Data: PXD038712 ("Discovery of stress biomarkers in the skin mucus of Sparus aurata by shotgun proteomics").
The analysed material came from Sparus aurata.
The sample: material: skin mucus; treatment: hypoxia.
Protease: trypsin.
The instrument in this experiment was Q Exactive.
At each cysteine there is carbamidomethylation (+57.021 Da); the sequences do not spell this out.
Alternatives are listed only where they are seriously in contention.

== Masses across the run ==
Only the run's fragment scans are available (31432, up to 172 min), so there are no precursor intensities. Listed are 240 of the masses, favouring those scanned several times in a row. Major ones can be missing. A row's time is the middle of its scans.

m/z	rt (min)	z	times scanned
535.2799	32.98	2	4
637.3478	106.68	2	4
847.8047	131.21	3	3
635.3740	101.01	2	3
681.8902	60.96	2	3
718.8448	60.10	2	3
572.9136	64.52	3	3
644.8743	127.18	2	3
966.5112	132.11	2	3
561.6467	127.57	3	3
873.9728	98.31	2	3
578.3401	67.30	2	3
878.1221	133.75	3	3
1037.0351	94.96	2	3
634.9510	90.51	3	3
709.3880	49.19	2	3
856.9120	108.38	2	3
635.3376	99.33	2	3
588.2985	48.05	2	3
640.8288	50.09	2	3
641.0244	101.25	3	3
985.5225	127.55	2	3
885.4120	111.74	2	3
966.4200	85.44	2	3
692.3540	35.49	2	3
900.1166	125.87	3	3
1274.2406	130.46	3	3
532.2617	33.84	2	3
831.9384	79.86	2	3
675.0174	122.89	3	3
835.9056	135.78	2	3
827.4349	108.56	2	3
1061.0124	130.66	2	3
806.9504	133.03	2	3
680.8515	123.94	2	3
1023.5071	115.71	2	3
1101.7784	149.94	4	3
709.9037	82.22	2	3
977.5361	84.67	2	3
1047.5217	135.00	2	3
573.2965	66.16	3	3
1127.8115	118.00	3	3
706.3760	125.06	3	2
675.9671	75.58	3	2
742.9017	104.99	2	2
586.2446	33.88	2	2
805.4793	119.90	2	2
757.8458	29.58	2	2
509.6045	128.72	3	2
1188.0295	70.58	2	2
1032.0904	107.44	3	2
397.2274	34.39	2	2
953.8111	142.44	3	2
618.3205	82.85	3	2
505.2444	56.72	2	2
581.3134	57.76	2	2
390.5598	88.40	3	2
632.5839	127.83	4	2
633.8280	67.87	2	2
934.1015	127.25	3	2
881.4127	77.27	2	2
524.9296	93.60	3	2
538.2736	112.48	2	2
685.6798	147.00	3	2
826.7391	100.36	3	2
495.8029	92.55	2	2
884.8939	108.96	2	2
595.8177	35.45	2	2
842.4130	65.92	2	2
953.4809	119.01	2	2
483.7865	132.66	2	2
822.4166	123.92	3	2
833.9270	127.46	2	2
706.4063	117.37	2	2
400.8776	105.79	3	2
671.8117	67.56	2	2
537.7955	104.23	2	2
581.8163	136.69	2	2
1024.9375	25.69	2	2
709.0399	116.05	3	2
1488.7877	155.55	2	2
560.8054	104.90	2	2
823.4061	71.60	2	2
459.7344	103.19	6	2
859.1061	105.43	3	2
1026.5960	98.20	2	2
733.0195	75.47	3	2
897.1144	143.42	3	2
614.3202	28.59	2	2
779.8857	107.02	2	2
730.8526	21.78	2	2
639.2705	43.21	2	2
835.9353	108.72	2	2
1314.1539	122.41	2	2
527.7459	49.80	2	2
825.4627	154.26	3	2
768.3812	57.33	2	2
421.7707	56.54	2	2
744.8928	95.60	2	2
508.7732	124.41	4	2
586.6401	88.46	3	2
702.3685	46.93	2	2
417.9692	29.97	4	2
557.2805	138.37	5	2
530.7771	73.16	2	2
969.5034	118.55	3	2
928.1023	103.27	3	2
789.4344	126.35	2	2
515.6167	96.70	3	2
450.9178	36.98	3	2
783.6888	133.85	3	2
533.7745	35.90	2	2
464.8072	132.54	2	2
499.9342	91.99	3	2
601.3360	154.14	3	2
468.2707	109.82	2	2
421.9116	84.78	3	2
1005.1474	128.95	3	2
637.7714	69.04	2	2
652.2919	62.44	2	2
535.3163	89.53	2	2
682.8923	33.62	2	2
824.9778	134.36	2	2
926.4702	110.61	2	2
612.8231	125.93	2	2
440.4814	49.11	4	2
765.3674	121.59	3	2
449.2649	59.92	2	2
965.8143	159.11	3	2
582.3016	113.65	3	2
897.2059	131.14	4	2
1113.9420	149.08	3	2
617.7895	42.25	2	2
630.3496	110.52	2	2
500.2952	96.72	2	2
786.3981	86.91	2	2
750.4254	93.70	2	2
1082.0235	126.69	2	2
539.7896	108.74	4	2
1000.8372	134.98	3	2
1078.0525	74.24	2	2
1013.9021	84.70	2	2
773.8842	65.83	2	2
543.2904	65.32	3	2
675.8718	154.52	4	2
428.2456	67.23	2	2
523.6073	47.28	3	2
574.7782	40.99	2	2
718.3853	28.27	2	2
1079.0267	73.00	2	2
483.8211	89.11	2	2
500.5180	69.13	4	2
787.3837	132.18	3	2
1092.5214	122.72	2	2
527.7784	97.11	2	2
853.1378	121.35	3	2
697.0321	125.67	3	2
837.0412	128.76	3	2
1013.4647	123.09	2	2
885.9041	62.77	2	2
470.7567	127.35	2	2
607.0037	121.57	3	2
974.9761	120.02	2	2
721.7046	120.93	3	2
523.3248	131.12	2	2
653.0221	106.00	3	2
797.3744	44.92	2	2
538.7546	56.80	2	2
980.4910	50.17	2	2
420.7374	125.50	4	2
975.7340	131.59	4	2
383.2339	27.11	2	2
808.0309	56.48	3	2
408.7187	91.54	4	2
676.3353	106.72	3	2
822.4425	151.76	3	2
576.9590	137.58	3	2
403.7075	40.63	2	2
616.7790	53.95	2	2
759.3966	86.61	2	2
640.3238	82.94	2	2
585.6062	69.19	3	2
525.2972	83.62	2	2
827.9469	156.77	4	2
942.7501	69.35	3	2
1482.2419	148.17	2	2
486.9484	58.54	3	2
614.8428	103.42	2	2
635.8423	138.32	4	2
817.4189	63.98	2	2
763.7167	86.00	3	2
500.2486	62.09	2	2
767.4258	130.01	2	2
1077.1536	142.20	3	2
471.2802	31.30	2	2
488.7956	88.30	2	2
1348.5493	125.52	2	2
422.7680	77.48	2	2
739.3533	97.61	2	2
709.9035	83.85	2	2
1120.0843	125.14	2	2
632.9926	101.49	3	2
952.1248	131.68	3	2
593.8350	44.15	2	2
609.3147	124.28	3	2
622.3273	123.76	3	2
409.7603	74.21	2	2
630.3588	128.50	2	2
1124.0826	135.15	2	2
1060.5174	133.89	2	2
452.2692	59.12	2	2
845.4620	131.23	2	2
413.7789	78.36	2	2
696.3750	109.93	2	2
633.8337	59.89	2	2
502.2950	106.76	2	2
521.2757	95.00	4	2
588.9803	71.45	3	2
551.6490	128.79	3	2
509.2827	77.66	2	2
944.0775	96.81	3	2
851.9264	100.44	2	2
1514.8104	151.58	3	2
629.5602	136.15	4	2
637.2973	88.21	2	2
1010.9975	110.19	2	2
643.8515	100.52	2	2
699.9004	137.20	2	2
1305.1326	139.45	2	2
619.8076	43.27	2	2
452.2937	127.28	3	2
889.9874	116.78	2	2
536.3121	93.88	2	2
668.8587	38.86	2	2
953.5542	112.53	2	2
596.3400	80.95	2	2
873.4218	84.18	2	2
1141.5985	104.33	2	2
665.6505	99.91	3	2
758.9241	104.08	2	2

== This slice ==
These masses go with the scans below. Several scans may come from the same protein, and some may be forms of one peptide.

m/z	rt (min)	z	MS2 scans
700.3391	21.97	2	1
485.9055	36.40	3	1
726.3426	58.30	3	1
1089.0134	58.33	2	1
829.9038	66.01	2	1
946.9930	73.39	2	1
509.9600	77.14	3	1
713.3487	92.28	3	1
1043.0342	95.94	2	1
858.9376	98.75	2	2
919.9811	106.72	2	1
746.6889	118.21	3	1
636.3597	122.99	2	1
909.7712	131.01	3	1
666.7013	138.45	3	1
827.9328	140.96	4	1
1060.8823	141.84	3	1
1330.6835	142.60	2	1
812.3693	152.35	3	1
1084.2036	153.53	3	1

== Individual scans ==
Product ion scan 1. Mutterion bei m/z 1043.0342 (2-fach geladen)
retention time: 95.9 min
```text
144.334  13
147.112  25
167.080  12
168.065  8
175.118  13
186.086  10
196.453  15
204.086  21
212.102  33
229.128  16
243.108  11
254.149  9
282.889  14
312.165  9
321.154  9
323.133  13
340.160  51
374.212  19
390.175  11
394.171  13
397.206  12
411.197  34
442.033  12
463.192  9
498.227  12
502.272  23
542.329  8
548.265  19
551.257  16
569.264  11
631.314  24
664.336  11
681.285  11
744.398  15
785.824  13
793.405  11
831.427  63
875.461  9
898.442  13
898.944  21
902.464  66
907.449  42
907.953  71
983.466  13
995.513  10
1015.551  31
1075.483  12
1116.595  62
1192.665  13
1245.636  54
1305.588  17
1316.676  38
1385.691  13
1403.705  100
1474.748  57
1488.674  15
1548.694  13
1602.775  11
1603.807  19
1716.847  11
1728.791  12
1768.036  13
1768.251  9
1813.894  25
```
Leading candidate: GTIPNQASAETLASLEQAQR
Certainty: 0.99
Not ruled out: none in contention
Source protein: Tight junction protein 3 (tjp3, A0A671U5G7)
Ion assignments:
y1: 175.118
internal PN: 212.102
internal NQ: 243.108
b3-H2O: 254.149
internal PNQ: 340.160
y3: 374.212
internal PNQA: 411.197
internal PNQAS: 498.227
y4: 502.272
internal PNQASA: 569.264
y5: 631.314
b7-H2O: 664.336
y6: 744.398
y7: 831.427
y17-H2O^2+: 898.442
y17-NH3^2+: 898.944
y8: 902.464
y17^2+: 907.449
y17^2+ 13C: 907.953
y9: 1015.551
y10: 1116.595
y11: 1245.636
y12: 1316.676
y13-H2O: 1385.691
y13: 1403.705
y14: 1474.748
y16: 1716.847
y17: 1813.894

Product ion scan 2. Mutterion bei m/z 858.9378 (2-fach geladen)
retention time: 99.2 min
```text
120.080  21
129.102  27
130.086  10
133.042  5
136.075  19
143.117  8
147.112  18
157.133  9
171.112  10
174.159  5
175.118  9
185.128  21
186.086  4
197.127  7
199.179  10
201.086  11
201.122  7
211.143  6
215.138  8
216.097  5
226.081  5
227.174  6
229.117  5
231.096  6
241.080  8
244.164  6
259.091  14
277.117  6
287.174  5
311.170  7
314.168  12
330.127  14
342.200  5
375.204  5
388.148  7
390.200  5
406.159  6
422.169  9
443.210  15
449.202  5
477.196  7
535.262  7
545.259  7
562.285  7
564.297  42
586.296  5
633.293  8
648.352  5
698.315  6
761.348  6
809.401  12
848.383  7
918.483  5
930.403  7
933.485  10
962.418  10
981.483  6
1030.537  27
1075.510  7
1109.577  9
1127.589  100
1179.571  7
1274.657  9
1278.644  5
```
Leading candidate: LAEEFPPGEVLTDTAK
Certainty: 0.99
Not ruled out: none in contention
Source protein: non-specific serine/threonine protein kinase (VRK1, A0A671XG79)
Ion assignments:
imm. F: 120.080
y1-H2O: 129.102
y1-NH3: 130.086
y1: 147.112
a2: 157.133
b2: 185.128
internal LT-H2O: 197.127
internal AE: 201.086
y2-NH3: 201.122
internal LT: 215.138
internal EV: 229.117
internal EE-CO: 231.096
internal EE-H2O: 241.080
internal EE: 259.091
internal EF: 277.117
b3: 314.168
internal AEE: 330.127
internal EVL: 342.200
internal EEF-H2O: 388.148
internal EEF: 406.159
b4: 443.210
internal AEEF: 477.196
y11^2+: 564.297
y6: 648.352
y9: 933.485
y10: 1030.537
y11-H2O: 1109.577
y11: 1127.589
y12: 1274.657

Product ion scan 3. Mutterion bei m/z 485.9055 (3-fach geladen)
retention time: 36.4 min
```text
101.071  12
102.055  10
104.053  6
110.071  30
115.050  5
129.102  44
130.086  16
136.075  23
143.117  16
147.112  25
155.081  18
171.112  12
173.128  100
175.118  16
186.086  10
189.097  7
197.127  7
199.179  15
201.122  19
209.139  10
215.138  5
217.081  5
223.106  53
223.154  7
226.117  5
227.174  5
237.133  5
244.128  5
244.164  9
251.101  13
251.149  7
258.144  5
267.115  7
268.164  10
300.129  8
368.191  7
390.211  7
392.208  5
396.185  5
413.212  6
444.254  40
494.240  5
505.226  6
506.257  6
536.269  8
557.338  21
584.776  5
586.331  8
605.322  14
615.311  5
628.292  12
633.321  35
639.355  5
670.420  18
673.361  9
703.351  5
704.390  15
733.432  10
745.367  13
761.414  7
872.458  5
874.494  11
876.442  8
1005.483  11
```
Leading candidate: SLSYEDKPPYEK
Certainty: 0.99
Not ruled out: none in contention
Source protein: non-specific serine/threonine protein kinase (VRK1, A0A671XG79)
Ion assignments:
imm. E: 102.055
y1-H2O: 129.102
y1-NH3: 130.086
imm. Y: 136.075
y1: 147.112
a2: 173.128
b2: 201.122
y2-H2O: 258.144
y8-H2O^2+: 494.240
y4: 536.269
y9^2+: 584.776
y5-H2O: 615.311
y10^2+: 628.292
y5: 633.321
y6: 761.414
y7: 876.442
y8: 1005.483

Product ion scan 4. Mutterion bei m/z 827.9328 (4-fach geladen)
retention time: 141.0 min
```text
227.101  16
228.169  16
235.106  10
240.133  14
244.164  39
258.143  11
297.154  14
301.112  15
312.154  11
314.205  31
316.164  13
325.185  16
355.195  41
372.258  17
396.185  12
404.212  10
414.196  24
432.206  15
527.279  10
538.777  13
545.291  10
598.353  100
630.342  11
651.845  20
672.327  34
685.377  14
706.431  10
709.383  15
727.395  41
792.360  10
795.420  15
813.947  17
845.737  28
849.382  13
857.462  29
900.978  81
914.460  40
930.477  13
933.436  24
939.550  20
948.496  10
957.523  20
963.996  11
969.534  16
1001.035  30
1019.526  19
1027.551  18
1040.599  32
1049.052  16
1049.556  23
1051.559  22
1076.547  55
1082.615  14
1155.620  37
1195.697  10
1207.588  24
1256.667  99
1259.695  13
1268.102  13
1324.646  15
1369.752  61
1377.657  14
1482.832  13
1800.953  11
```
Leading candidate: KVPAFGGFGSAGMTSISSGSIITDTIVEPEKPK
Certainty: 0.99
Not ruled out: none in contention
Source protein: Coatomer subunit delta (ARCN1, A0A671UKN7)
Ion assignments:
internal EP: 227.101
b2: 228.169
internal EK-H2O: 240.133
y2: 244.164
internal EK: 258.143
internal SII: 314.205
internal PAF: 316.164
y6-H2O^2+: 355.195
y3: 372.258
b12^2+: 538.777
y5: 598.353
y12^2+: 685.377
y6-H2O: 709.383
y6: 727.395
y15^2+: 813.947
y16^2+: 857.462
y17^2+: 900.978
b10-H2O: 930.477
y8: 939.550
b10: 948.496
y18^2+: 957.523
y19^2+: 1001.035
b11: 1019.526
y9: 1040.599
y20^2+: 1051.559
b12: 1076.547
y10: 1155.620
b13: 1207.588
y11: 1256.667
y12: 1369.752
b15-H2O: 1377.657
y13: 1482.832
y17: 1800.953

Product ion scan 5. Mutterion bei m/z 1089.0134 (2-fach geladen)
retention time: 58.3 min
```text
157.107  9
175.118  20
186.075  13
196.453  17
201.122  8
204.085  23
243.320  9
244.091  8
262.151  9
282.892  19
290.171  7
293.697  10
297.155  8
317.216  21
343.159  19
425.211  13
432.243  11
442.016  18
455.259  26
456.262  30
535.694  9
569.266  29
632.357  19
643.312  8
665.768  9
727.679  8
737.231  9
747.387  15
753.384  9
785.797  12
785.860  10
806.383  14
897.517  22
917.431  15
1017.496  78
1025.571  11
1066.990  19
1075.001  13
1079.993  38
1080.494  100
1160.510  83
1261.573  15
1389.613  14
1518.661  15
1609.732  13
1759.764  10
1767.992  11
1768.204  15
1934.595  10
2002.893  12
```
Leading candidate: NSSITREEQDTYAIGSYSR
Certainty: 0.99
Not ruled out: none in contention
Source protein: acetyl-CoA C-acetyltransferase (ACAT1, A0A671W2S9)
Ion assignments:
y1-H2O: 157.107
y1: 175.118
internal SI: 201.122
internal QD: 244.091
y2: 262.151
y3: 425.211
y5: 569.266
y7: 753.384
b8: 917.431
y9: 1017.496
precursor-H2O^2+: 1079.993
precursor-NH3^2+: 1080.494
b10: 1160.510
b11: 1261.573
y12: 1389.613
y13: 1518.661
b18: 2002.893

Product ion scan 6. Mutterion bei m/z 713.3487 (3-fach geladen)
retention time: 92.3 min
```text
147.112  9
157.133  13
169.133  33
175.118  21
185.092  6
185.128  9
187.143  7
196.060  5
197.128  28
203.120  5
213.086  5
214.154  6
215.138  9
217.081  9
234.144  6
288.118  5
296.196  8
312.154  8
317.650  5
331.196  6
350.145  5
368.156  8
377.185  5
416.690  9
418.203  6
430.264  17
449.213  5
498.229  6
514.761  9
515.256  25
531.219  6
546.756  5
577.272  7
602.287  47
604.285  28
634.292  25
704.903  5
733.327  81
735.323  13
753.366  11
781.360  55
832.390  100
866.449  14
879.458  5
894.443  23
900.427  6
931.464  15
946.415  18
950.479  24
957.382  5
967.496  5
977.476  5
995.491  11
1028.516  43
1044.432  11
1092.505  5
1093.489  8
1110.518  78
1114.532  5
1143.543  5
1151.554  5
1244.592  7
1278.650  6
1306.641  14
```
Leading candidate: RYEQGFITDPVVMSPNER
Certainty: 0.99
Not ruled out: none in contention
Source protein: Inosine-5'-monophosphate dehydrogenase (IMPDH2, A0A671YW46)
Ion assignments:
internal PV-CO: 169.133
y1: 175.118
internal SP: 185.092
internal IT-CO: 187.143
internal PV: 197.128
internal DP: 213.086
internal IT: 215.138
internal TD: 217.081
internal PVV: 296.196
internal DPV: 312.154
b5^2+: 317.650
y3: 418.203
b3: 449.213
y4-NH3: 498.229
y9^2+: 514.761
y4: 515.256
b9-H2O^2+: 546.756
b4: 577.272
y5: 602.287
b10^2+: 604.285
b5: 634.292
y6: 733.327
a6: 753.366
b6: 781.360
y7: 832.390
a7: 866.449
b7: 894.443
y8: 931.464
a8: 967.496
b8-H2O: 977.476
b8: 995.491
y9: 1028.516
b9-H2O: 1092.505
b9-NH3: 1093.489
b9: 1110.518
y10: 1143.543
y11: 1244.592
a11: 1278.650
b11: 1306.641

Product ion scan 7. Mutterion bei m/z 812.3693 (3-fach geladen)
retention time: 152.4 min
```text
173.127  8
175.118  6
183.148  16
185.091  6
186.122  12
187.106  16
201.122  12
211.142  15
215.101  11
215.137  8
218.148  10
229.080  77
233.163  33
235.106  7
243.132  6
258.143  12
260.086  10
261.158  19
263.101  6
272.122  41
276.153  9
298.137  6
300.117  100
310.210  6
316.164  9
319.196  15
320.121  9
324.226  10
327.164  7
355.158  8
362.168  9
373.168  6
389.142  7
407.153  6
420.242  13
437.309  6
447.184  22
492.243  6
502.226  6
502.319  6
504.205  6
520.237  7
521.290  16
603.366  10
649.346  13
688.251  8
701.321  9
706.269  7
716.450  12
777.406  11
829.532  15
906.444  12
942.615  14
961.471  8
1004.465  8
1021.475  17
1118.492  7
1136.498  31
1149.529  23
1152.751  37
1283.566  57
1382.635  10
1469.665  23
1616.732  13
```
Leading candidate: [+42.0106]-ADAFGDSLFSVFDDEQQTTTAK
Certainty: 0.99
Not ruled out: none in contention
Source protein: Exosome RNA helicase MTR4 (MTREX, A0A671V4T6)
Ion assignments:
internal SV: 187.106
y2-NH3: 201.122
y2: 218.148
b2: 229.080
internal FS: 235.106
internal GDS: 260.086
internal FD: 263.101
a3: 272.122
b3: 300.117
y3: 319.196
internal FGD: 320.121
internal VFD: 362.168
internal GDSL: 373.168
internal FGDS: 407.153
y4: 420.242
b4: 447.184
b5: 504.205
y5: 521.290
y6: 649.346
b7-H2O: 688.251
b7: 706.269
y7: 777.406
y8: 906.444
y9: 1021.475
y10-H2O: 1118.492
y10: 1136.498
y11: 1283.566
y12: 1382.635
y13: 1469.665
y14: 1616.732
Probable second peptide in the scan: FLESVEGNQNYPLLLLTLLEK [z=3] - b2 261.158, y2 276.153, y4 502.319, y5 603.366, y6 716.450, y7 829.532, y8 942.615, b9 1004.465, y10 1152.751

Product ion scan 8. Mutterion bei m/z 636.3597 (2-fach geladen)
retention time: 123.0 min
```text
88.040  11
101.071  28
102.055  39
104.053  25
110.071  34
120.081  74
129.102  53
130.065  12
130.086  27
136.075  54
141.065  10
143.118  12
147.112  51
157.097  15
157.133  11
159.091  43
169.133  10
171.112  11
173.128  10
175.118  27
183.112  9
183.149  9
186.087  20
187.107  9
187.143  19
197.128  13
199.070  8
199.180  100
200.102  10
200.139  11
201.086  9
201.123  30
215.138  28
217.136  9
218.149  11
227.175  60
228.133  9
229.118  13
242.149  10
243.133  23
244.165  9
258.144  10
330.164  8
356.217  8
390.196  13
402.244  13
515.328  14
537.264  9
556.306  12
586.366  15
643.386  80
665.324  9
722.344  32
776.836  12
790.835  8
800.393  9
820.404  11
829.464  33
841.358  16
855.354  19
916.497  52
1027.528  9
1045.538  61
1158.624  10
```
Leading candidate: ILESWGAILNR
Certainty: 0.99
Not ruled out: none in contention
Source protein: RAB GTPase activating protein 1 like (RABGAP1L, A0A671V5M0)
Ion assignments:
imm. E: 102.055
imm. W: 159.091
y1: 175.118
a2: 199.180
b2: 227.175
internal GAI: 242.149
internal LES: 330.164
b3: 356.217
y3: 402.244
y4: 515.328
y5: 586.366
y6: 643.386
y7: 829.464
y8: 916.497
y9-H2O: 1027.528
y9: 1045.538
y10: 1158.624

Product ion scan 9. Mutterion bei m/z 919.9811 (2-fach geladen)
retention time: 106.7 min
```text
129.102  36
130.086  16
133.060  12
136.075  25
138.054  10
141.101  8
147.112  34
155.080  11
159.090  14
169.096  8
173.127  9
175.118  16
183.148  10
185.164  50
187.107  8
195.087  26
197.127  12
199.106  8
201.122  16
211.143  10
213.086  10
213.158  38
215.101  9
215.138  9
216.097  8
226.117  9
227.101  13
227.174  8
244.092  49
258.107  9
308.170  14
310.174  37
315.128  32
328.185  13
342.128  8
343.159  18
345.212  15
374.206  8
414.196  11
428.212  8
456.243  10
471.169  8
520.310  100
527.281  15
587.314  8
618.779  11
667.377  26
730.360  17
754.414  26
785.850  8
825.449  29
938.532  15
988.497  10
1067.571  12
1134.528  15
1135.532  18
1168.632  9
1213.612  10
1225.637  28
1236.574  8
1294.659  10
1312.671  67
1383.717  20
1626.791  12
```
Leading candidate: IVDQASGTEIASFPIYK
Certainty: 0.99
Not ruled out: none in contention
Source protein: RAB GTPase activating protein 1 like (RABGAP1L, A0A671V5M0)
Ion assignments:
y1-H2O: 129.102
y1-NH3: 130.086
imm. Y: 136.075
y1: 147.112
internal PI-CO: 183.148
a2: 185.164
internal VD-CO: 187.107
internal PI: 211.143
b2: 213.158
internal VD: 215.101
internal ASG: 216.097
internal DQ: 244.092
y2: 310.174
internal DQA: 315.128
b3: 328.185
internal VDQ: 343.159
internal PIY: 374.206
internal VDQA: 414.196
b4: 456.243
y4: 520.310
b5: 527.281
y5: 667.377
y6: 754.414
y7: 825.449
y8: 938.532
y9: 1067.571
y11: 1225.637
y12-H2O: 1294.659
y12: 1312.671
y13: 1383.717
y15: 1626.791

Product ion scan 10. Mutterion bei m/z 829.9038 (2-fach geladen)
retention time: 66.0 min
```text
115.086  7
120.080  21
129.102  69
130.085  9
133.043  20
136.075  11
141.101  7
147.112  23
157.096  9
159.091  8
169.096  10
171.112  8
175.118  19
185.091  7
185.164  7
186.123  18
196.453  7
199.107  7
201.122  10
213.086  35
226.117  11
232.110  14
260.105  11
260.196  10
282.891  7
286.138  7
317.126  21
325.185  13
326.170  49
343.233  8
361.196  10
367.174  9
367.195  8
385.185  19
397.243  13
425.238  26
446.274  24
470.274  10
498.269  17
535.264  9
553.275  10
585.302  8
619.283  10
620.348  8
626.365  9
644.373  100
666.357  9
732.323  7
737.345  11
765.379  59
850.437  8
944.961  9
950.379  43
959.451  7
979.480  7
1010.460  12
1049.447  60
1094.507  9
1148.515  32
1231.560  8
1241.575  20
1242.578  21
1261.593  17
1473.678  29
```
Leading candidate: GKPDLVVSEDEEWR
Certainty: 0.99
Not ruled out: none in contention
Source protein: acetyl-CoA C-acetyltransferase (ACAT1, A0A671W2S9)
Ion assignments:
imm. W: 159.091
b2-NH3: 169.096
y1: 175.118
b2: 186.123
internal PDL: 326.170
y2: 361.196
internal PDLV: 425.238
y4: 619.283
y12^2+: 737.345
y7: 950.379
y8: 1049.447
y9: 1148.515
y10: 1261.593
y12: 1473.678

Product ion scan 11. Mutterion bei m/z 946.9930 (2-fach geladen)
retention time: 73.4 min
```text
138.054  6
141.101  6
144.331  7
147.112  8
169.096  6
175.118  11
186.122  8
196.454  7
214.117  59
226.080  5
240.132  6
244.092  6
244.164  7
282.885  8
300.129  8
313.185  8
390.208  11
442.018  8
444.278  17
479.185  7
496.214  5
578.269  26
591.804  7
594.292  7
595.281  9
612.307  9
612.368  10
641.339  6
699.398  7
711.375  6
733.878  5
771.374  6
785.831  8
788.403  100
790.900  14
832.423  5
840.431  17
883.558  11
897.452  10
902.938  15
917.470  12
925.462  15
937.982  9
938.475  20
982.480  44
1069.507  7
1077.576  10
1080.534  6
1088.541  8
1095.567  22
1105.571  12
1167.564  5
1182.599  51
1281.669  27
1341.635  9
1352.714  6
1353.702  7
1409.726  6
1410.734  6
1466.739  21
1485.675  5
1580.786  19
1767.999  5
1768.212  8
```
Leading candidate: VNVNGGAVSLGHPIGMSGAR
Certainty: 0.99
Not ruled out: none in contention
Source protein: acetyl-CoA C-acetyltransferase (ACAT1, A0A671W2S9)
Ion assignments:
y1: 175.118
a2: 186.122
b2: 214.117
internal NGGA: 300.129
b3: 313.185
y4: 390.208
y6: 578.269
y12^2+: 591.804
b7-H2O: 594.292
b7-NH3: 595.281
b7: 612.307
y13^2+: 641.339
b8: 711.375
y16^2+: 733.878
y8-NH3: 771.374
y8: 788.403
y17^2+: 790.900
y18^2+: 840.431
y19^2+: 897.452
y9: 925.462
precursor-H2O^2+: 937.982
precursor-NH3^2+: 938.475
y10: 982.480
a12: 1077.576
b12-NH3: 1088.541
y11: 1095.567
b12: 1105.571
y12: 1182.599
y13: 1281.669
y14: 1352.714
y15: 1409.726
y15 13C: 1410.734
y16: 1466.739
y17: 1580.786

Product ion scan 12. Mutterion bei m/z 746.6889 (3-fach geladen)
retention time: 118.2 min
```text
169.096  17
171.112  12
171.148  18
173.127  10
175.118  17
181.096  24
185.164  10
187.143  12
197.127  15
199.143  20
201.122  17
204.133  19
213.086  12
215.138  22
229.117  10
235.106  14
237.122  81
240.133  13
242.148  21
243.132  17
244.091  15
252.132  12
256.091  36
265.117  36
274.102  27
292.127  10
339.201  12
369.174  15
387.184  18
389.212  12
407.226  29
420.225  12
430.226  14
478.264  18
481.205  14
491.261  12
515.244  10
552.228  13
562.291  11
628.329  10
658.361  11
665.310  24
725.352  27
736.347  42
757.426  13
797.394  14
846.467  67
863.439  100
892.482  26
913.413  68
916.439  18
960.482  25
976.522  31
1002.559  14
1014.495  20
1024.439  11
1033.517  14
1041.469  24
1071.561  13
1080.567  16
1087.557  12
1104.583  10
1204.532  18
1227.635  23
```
Leading candidate: no peptide assigned

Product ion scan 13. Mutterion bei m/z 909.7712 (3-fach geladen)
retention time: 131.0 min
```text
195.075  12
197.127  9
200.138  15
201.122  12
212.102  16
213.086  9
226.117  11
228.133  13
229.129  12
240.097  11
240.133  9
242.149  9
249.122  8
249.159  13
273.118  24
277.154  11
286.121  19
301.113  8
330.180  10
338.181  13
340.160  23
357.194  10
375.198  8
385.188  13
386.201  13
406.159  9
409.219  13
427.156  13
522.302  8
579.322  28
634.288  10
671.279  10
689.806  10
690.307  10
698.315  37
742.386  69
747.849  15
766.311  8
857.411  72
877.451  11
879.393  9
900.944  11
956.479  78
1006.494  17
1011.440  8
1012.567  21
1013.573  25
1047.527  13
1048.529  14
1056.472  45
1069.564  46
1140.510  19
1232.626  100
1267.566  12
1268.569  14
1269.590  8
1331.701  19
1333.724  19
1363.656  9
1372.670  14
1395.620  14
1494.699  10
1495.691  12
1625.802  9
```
Leading candidate: ASNLMLSHSDPNQVYLVDYGLAYR as its M+1 isotope
Certainty: 0.90
Not ruled out: none in contention
Source protein: non-specific serine/threonine protein kinase (VRK1, A0A671XG79)
Ion assignments:
internal NL-CO: 200.138
internal LS: 201.122
internal PN: 212.102
internal DP: 213.086
internal NL: 228.133
internal GLA: 242.149
internal YL-CO: 249.159
b3: 273.118
internal YL: 277.154
y2: 338.181
internal PNQ: 340.160
b4: 386.201
y3: 409.219
internal SHSD: 427.156
y4: 522.302
y5: 579.322
b12^2+: 634.288
b13-NH3^2+: 689.806
b13-NH3^2+ 13C: 690.307
b13^2+: 698.315
y6: 742.386
b14^2+: 747.849
y7: 857.411
y8: 956.479
b10: 1056.472
y9: 1069.564
y10: 1232.626
b12: 1267.566
b12 13C: 1268.569
y11: 1331.701
precursor^2+: 1363.656
b13: 1395.620
b14: 1494.699
b14 13C: 1495.691

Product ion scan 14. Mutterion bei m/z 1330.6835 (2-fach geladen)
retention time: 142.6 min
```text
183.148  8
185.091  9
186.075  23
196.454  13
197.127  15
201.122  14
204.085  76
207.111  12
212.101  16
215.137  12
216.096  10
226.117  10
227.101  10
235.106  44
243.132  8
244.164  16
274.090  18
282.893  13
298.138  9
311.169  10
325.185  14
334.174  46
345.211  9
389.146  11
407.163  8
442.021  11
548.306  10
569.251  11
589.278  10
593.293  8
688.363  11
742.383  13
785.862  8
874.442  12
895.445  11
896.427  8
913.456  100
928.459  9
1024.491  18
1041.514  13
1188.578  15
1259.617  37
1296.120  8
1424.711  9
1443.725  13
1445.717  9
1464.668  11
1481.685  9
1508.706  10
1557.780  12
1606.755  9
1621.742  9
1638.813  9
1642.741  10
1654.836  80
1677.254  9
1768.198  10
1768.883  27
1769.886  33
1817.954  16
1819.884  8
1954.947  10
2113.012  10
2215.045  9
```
Leading candidate: AYVITGTWNPNLAAFQPLNEDTPK
Certainty: 0.90
Not ruled out: none in contention
Source protein: RAB GTPase activating protein 1 like (RABGAP1L, A0A671V5M0)
Ion assignments:
internal IT-H2O: 197.127
a2: 207.111
internal NP: 212.101
internal IT: 215.137
internal QP: 226.117
b2: 235.106
y2: 244.164
internal PNL: 325.185
b3: 334.174
y3: 345.211
b5: 548.306
internal PLNED: 569.251
y5: 589.278
b7-H2O: 688.363
b8-H2O: 874.442
y8-H2O: 895.445
y8-NH3: 896.427
y8: 913.456
y9-NH3: 1024.491
y9: 1041.514
y10: 1188.578
y11: 1259.617
y13: 1443.725
y14: 1557.780
y15: 1654.836
y16: 1768.883
y16 13C: 1769.886
y17: 1954.947
y19: 2113.012

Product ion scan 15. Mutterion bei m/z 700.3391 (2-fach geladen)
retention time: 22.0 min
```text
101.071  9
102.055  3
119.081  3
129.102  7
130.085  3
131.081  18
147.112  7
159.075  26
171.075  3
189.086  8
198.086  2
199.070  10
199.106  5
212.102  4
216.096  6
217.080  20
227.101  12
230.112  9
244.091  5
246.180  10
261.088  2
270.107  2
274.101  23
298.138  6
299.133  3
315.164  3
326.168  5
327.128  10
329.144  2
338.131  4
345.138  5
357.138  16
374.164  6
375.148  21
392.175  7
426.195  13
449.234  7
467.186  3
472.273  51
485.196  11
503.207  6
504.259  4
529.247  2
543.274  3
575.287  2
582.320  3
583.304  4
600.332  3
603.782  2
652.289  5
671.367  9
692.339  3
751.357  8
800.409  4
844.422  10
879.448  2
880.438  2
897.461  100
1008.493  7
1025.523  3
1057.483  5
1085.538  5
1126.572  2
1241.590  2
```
Leading candidate: SADTQPEAQPEVK
Certainty: 0.99
Not ruled out: none in contention
Source protein: Tight junction protein 3 (tjp3, A0A671U5G7)
Ion assignments:
imm. Q: 101.071
imm. E: 102.055
y1-H2O: 129.102
y1-NH3: 130.085
a2: 131.081
y1: 147.112
b2: 159.075
internal DT-CO: 189.086
internal DT-H2O: 199.070
internal PE-CO: 199.106
internal TQ-H2O: 212.102
internal DT: 217.080
internal PE: 227.101
internal TQ: 230.112
y2: 246.180
b3: 274.101
internal PEA: 298.138
internal PEV: 326.168
internal DTQ-H2O: 327.128
internal EAQ: 329.144
internal DTQ: 345.138
b4-H2O: 357.138
b4: 375.148
internal QPEA: 426.195
y8^2+: 449.234
y4: 472.273
b5-H2O: 485.196
b5: 503.207
y9-H2O^2+: 504.259
y5-H2O: 582.320
y5-NH3: 583.304
y5: 600.332
internal PEAQPE: 652.289
y6: 671.367
y7: 800.409
y8-H2O: 879.448
y8-NH3: 880.438
y8: 897.461
y9-NH3: 1008.493
y9: 1025.523
y10: 1126.572
y11: 1241.590

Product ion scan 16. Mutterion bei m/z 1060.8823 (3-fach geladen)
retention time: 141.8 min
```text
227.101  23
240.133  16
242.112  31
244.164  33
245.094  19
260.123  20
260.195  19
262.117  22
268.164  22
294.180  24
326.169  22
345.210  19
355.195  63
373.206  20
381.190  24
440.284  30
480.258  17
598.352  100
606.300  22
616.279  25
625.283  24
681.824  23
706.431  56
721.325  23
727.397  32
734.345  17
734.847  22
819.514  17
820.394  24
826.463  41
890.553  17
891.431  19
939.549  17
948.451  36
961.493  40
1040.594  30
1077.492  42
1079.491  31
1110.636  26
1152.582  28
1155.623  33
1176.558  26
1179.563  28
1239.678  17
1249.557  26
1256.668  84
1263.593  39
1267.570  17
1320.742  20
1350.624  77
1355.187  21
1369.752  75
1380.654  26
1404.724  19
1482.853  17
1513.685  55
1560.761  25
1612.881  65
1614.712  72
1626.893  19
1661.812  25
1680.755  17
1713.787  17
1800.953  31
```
Against scan 4, the neutral mass is about 128.08 Da lighter. The peaks in common include that scan's y5, y6, y8, y9, y10, y11, y12 and y17. Shifted by that mass: scan 4's b11 to 891.431 (b10 here), b12 to 948.451 (b11 here), b13 to 1079.491 (b12 here).
Leading candidate: VPAFGGFGSAGMTSISSGSIITDTIVEPEKPK
Certainty: 0.85
Not ruled out: none in contention
Source protein: Coatomer subunit delta (ARCN1, A0A671UKN7)
Ion assignments:
internal EP: 227.101
y2: 244.164
internal FGG: 262.117
b3: 268.164
internal VEP: 326.169
y6-H2O^2+: 355.195
y5: 598.352
y6: 727.397
b9: 820.394
y7: 826.463
b10: 891.431
y8: 939.549
b11: 948.451
y9: 1040.594
b12: 1079.491
y10: 1155.623
b14-H2O: 1249.557
y11: 1256.668
b14: 1267.570
y27^2+: 1355.187
y12: 1369.752
b15: 1380.654
y15: 1626.893
b19-H2O: 1680.755
y17: 1800.953

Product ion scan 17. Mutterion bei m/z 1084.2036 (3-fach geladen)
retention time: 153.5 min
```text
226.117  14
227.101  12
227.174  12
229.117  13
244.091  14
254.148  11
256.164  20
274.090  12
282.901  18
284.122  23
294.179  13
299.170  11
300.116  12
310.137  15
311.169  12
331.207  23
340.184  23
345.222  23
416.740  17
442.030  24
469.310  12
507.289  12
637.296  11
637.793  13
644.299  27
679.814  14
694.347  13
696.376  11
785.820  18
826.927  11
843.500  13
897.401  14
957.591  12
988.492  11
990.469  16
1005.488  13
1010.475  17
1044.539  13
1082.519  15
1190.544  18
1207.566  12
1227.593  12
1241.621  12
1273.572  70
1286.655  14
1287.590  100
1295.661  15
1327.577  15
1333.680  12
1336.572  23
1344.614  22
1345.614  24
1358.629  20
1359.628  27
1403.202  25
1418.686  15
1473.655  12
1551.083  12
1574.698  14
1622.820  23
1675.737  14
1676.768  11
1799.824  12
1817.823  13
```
Leading candidate: ALALGASTVM[+15.9949]MGSLLAATSEAPGEYFFSDGIR as its M+1 isotope
Certainty: 0.45
Not ruled out: ALALGASTVMM[+15.9949]GSLLAATSEAPGEYFFSDGIR as its M+1 isotope - 0.35
These differ only in where the modification sits.
Source protein: Inosine-5'-monophosphate dehydrogenase (IMPDH2, A0A671YW46)
Ion assignments for the leading candidate:
internal APG: 226.117
b3: 256.164
internal PGE: 284.122
y3: 345.222
y11^2+: 644.299
y12^2+: 679.814
y6: 694.347
y10: 1190.544
y11: 1287.590
y12: 1358.629
y12 13C: 1359.628
y14: 1574.698
y15: 1675.737
y17-H2O: 1799.824
y17: 1817.823

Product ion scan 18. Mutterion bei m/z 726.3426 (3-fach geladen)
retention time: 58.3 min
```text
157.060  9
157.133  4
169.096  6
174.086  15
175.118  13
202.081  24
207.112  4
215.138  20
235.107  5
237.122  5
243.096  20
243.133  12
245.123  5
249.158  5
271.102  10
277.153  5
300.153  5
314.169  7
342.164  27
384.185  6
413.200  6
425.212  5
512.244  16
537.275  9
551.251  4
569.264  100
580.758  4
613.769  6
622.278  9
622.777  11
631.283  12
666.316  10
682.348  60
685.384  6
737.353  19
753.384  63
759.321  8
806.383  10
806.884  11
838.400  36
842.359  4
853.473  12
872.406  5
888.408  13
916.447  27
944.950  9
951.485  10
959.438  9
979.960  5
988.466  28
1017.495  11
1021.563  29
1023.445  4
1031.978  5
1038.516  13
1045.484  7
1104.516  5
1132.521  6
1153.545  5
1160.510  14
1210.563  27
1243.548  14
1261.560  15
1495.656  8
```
The same neutral mass as scan 5, at another charge and at about the same time. Shared peaks include that scan's b10, b11, y1, y3, y5, y7 and y9.
Leading candidate: NSSITREEQDTYAIGSYSR
Certainty: 0.99
Not ruled out: none in contention
Source protein: acetyl-CoA C-acetyltransferase (ACAT1, A0A671W2S9)
Ion assignments:
a2: 174.086
y1: 175.118
b2: 202.081
internal YA-CO: 207.112
internal IT: 215.138
internal YA: 235.107
y2-NH3: 245.123
b3-H2O: 271.102
b4-H2O: 384.185
y3: 425.212
y4: 512.244
y5-H2O: 551.251
y5: 569.264
b10^2+: 580.758
b11-H2O^2+: 622.278
b11-H2O^2+ 13C: 622.777
b11^2+: 631.283
y6: 682.348
y7: 753.384
y15^2+: 888.408
y8: 916.447
y16^2+: 944.950
y17-NH3^2+: 979.960
y17^2+: 988.466
y9: 1017.495
y18^2+: 1031.978
b9: 1045.484
y10: 1132.521
b10: 1160.510
b11-H2O: 1243.548
b11: 1261.560
b13: 1495.656

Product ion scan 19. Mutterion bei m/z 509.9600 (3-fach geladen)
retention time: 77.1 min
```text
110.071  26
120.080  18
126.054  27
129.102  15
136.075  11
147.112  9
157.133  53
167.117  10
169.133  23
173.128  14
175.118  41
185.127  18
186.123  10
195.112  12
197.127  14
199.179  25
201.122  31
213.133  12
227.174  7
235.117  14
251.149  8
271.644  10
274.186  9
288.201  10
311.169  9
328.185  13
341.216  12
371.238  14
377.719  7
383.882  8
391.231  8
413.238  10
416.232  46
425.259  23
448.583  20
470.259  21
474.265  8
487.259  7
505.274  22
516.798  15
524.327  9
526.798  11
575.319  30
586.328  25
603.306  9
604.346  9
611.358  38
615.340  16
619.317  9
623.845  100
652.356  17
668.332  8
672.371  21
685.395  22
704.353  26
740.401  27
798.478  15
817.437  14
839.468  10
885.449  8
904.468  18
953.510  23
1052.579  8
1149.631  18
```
Leading candidate: ALPPPVNVESVHLR
Certainty: 0.99
Not ruled out: none in contention
Source protein: Coatomer subunit delta (ARCN1, A0A671UKN7)
Ion assignments:
imm. H: 110.071
a2: 157.133
b2-H2O: 167.117
internal PV-CO: 169.133
y1: 175.118
b2: 185.127
internal PP: 195.112
internal PV: 197.127
y3^2+: 213.133
internal HL: 251.149
y2: 288.201
internal PVN: 311.169
internal PPPV: 391.231
y11^3+: 416.232
y3: 425.259
y12^3+: 448.583
internal PPPVN: 505.274
y4: 524.327
y9^2+: 526.798
y10^2+: 575.319
y5: 611.358
y11^2+: 623.845
y12^2+: 672.371
y6: 740.401
y7: 839.468
y8: 953.510
y9: 1052.579
y10: 1149.631
Probable second peptide in the scan: ISITEALDR [z=2] - b2 201.122, y4 474.265, y5 603.306, y6 704.353, y7 817.437, y8 904.468

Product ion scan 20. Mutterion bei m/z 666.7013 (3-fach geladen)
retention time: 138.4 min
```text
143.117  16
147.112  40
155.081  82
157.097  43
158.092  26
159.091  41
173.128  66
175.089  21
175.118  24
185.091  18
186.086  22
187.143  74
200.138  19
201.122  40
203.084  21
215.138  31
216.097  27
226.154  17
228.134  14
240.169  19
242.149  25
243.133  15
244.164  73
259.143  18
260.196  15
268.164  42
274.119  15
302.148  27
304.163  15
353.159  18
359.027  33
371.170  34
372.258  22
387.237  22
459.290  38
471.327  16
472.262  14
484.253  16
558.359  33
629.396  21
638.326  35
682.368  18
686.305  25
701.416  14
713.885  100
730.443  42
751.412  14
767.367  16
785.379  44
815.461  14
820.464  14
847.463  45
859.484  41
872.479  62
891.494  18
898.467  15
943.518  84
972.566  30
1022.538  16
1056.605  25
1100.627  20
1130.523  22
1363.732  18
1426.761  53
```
Leading candidate: TLDGGQNVIQLETAVGAAIK
Certainty: 0.99
Not ruled out: none in contention
Source protein: UTP--glucose-1-phosphate uridylyltransferase (UGP2, A0A671TX71)
Ion assignments:
y1: 147.112
a2: 187.143
b2: 215.138
internal AVG: 228.134
y2: 260.196
y5: 459.290
y6: 558.359
y7: 629.396
b7: 686.305
y8: 730.443
b8-H2O: 767.367
b8: 785.379
y9: 859.484
b9: 898.467
y10: 972.566
y11: 1100.627
Probable second peptide in the scan: GVFPGIPSWIAGNTEVKPK [z=3] - b2 157.097, y2 244.164, b3 304.163, y3 372.258, y4 471.327, y6 701.416, y7 815.461, y8 872.479, y9 943.518, y10 1056.605, y13 1426.761

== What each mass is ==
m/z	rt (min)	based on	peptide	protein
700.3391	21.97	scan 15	SADTQPEAQPEVK	tjp3
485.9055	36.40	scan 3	SLSYEDKPPYEK	VRK1
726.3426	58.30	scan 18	NSSITREEQDTYAIGSYSR	ACAT1
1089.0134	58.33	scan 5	NSSITREEQDTYAIGSYSR	ACAT1
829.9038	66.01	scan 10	GKPDLVVSEDEEWR	ACAT1
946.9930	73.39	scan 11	VNVNGGAVSLGHPIGMSGAR	ACAT1
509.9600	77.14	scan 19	ALPPPVNVESVHLR	ARCN1
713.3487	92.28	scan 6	RYEQGFITDPVVMSPNER	IMPDH2
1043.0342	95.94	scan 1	GTIPNQASAETLASLEQAQR	tjp3
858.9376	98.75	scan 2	LAEEFPPGEVLTDTAK	VRK1
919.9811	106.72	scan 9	IVDQASGTEIASFPIYK	RABGAP1L
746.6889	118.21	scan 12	unknown	-
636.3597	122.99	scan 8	ILESWGAILNR	RABGAP1L
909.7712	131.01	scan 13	ASNLMLSHSDPNQVYLVDYGLAYR as its M+1 isotope	VRK1
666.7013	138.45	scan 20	TLDGGQNVIQLETAVGAAIK	UGP2
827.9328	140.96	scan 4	KVPAFGGFGSAGMTSISSGSIITDTIVEPEKPK	ARCN1
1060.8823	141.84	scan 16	VPAFGGFGSAGMTSISSGSIITDTIVEPEKPK	ARCN1
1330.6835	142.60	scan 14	AYVITGTWNPNLAAFQPLNEDTPK	RABGAP1L
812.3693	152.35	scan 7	[+42.0106]-ADAFGDSLFSVFDDEQQTTTAK	MTREX
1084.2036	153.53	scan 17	ALALGASTVM[+15.9949]MGSLLAATSEAPGEYFFSDGIR as its M+1 isotope (site uncertain)	IMPDH2

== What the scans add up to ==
- Scans 1 and 15: 2 peptides of Tight junction protein 3 (tjp3, A0A671U5G7). These scans cover residues 847-866 and 1281-1293 of its 1339 residues.
- Scans 2, 3 and 13: 3 peptides of non-specific serine/threonine protein kinase (VRK1, A0A671XG79). These scans cover residues 19-34, 180-203 and 308-319 of its 438 residues.
- Scans 4, 16 and 19: 3 peptides of Coatomer subunit delta (ARCN1, A0A671UKN7). These scans cover residues 191-223 and 275-288 of its 522 residues.
- Scans 5, 10, 11 and 18: 3 peptides of acetyl-CoA C-acetyltransferase (ACAT1, A0A671W2S9). These scans cover residues 196-214, 237-250 and 367-386 of its 420 residues.
- Scans 6 and 17: 2 peptides of Inosine-5'-monophosphate dehydrogenase (IMPDH2, A0A671YW46). These scans cover residues 138-155 and 405-436 of its 543 residues.
- Scans 8, 9 and 14: 3 peptides of RAB GTPase activating protein 1 like (RABGAP1L, A0A671V5M0). These scans cover residues 165-181, 345-368 and 488-498 of its 1037 residues.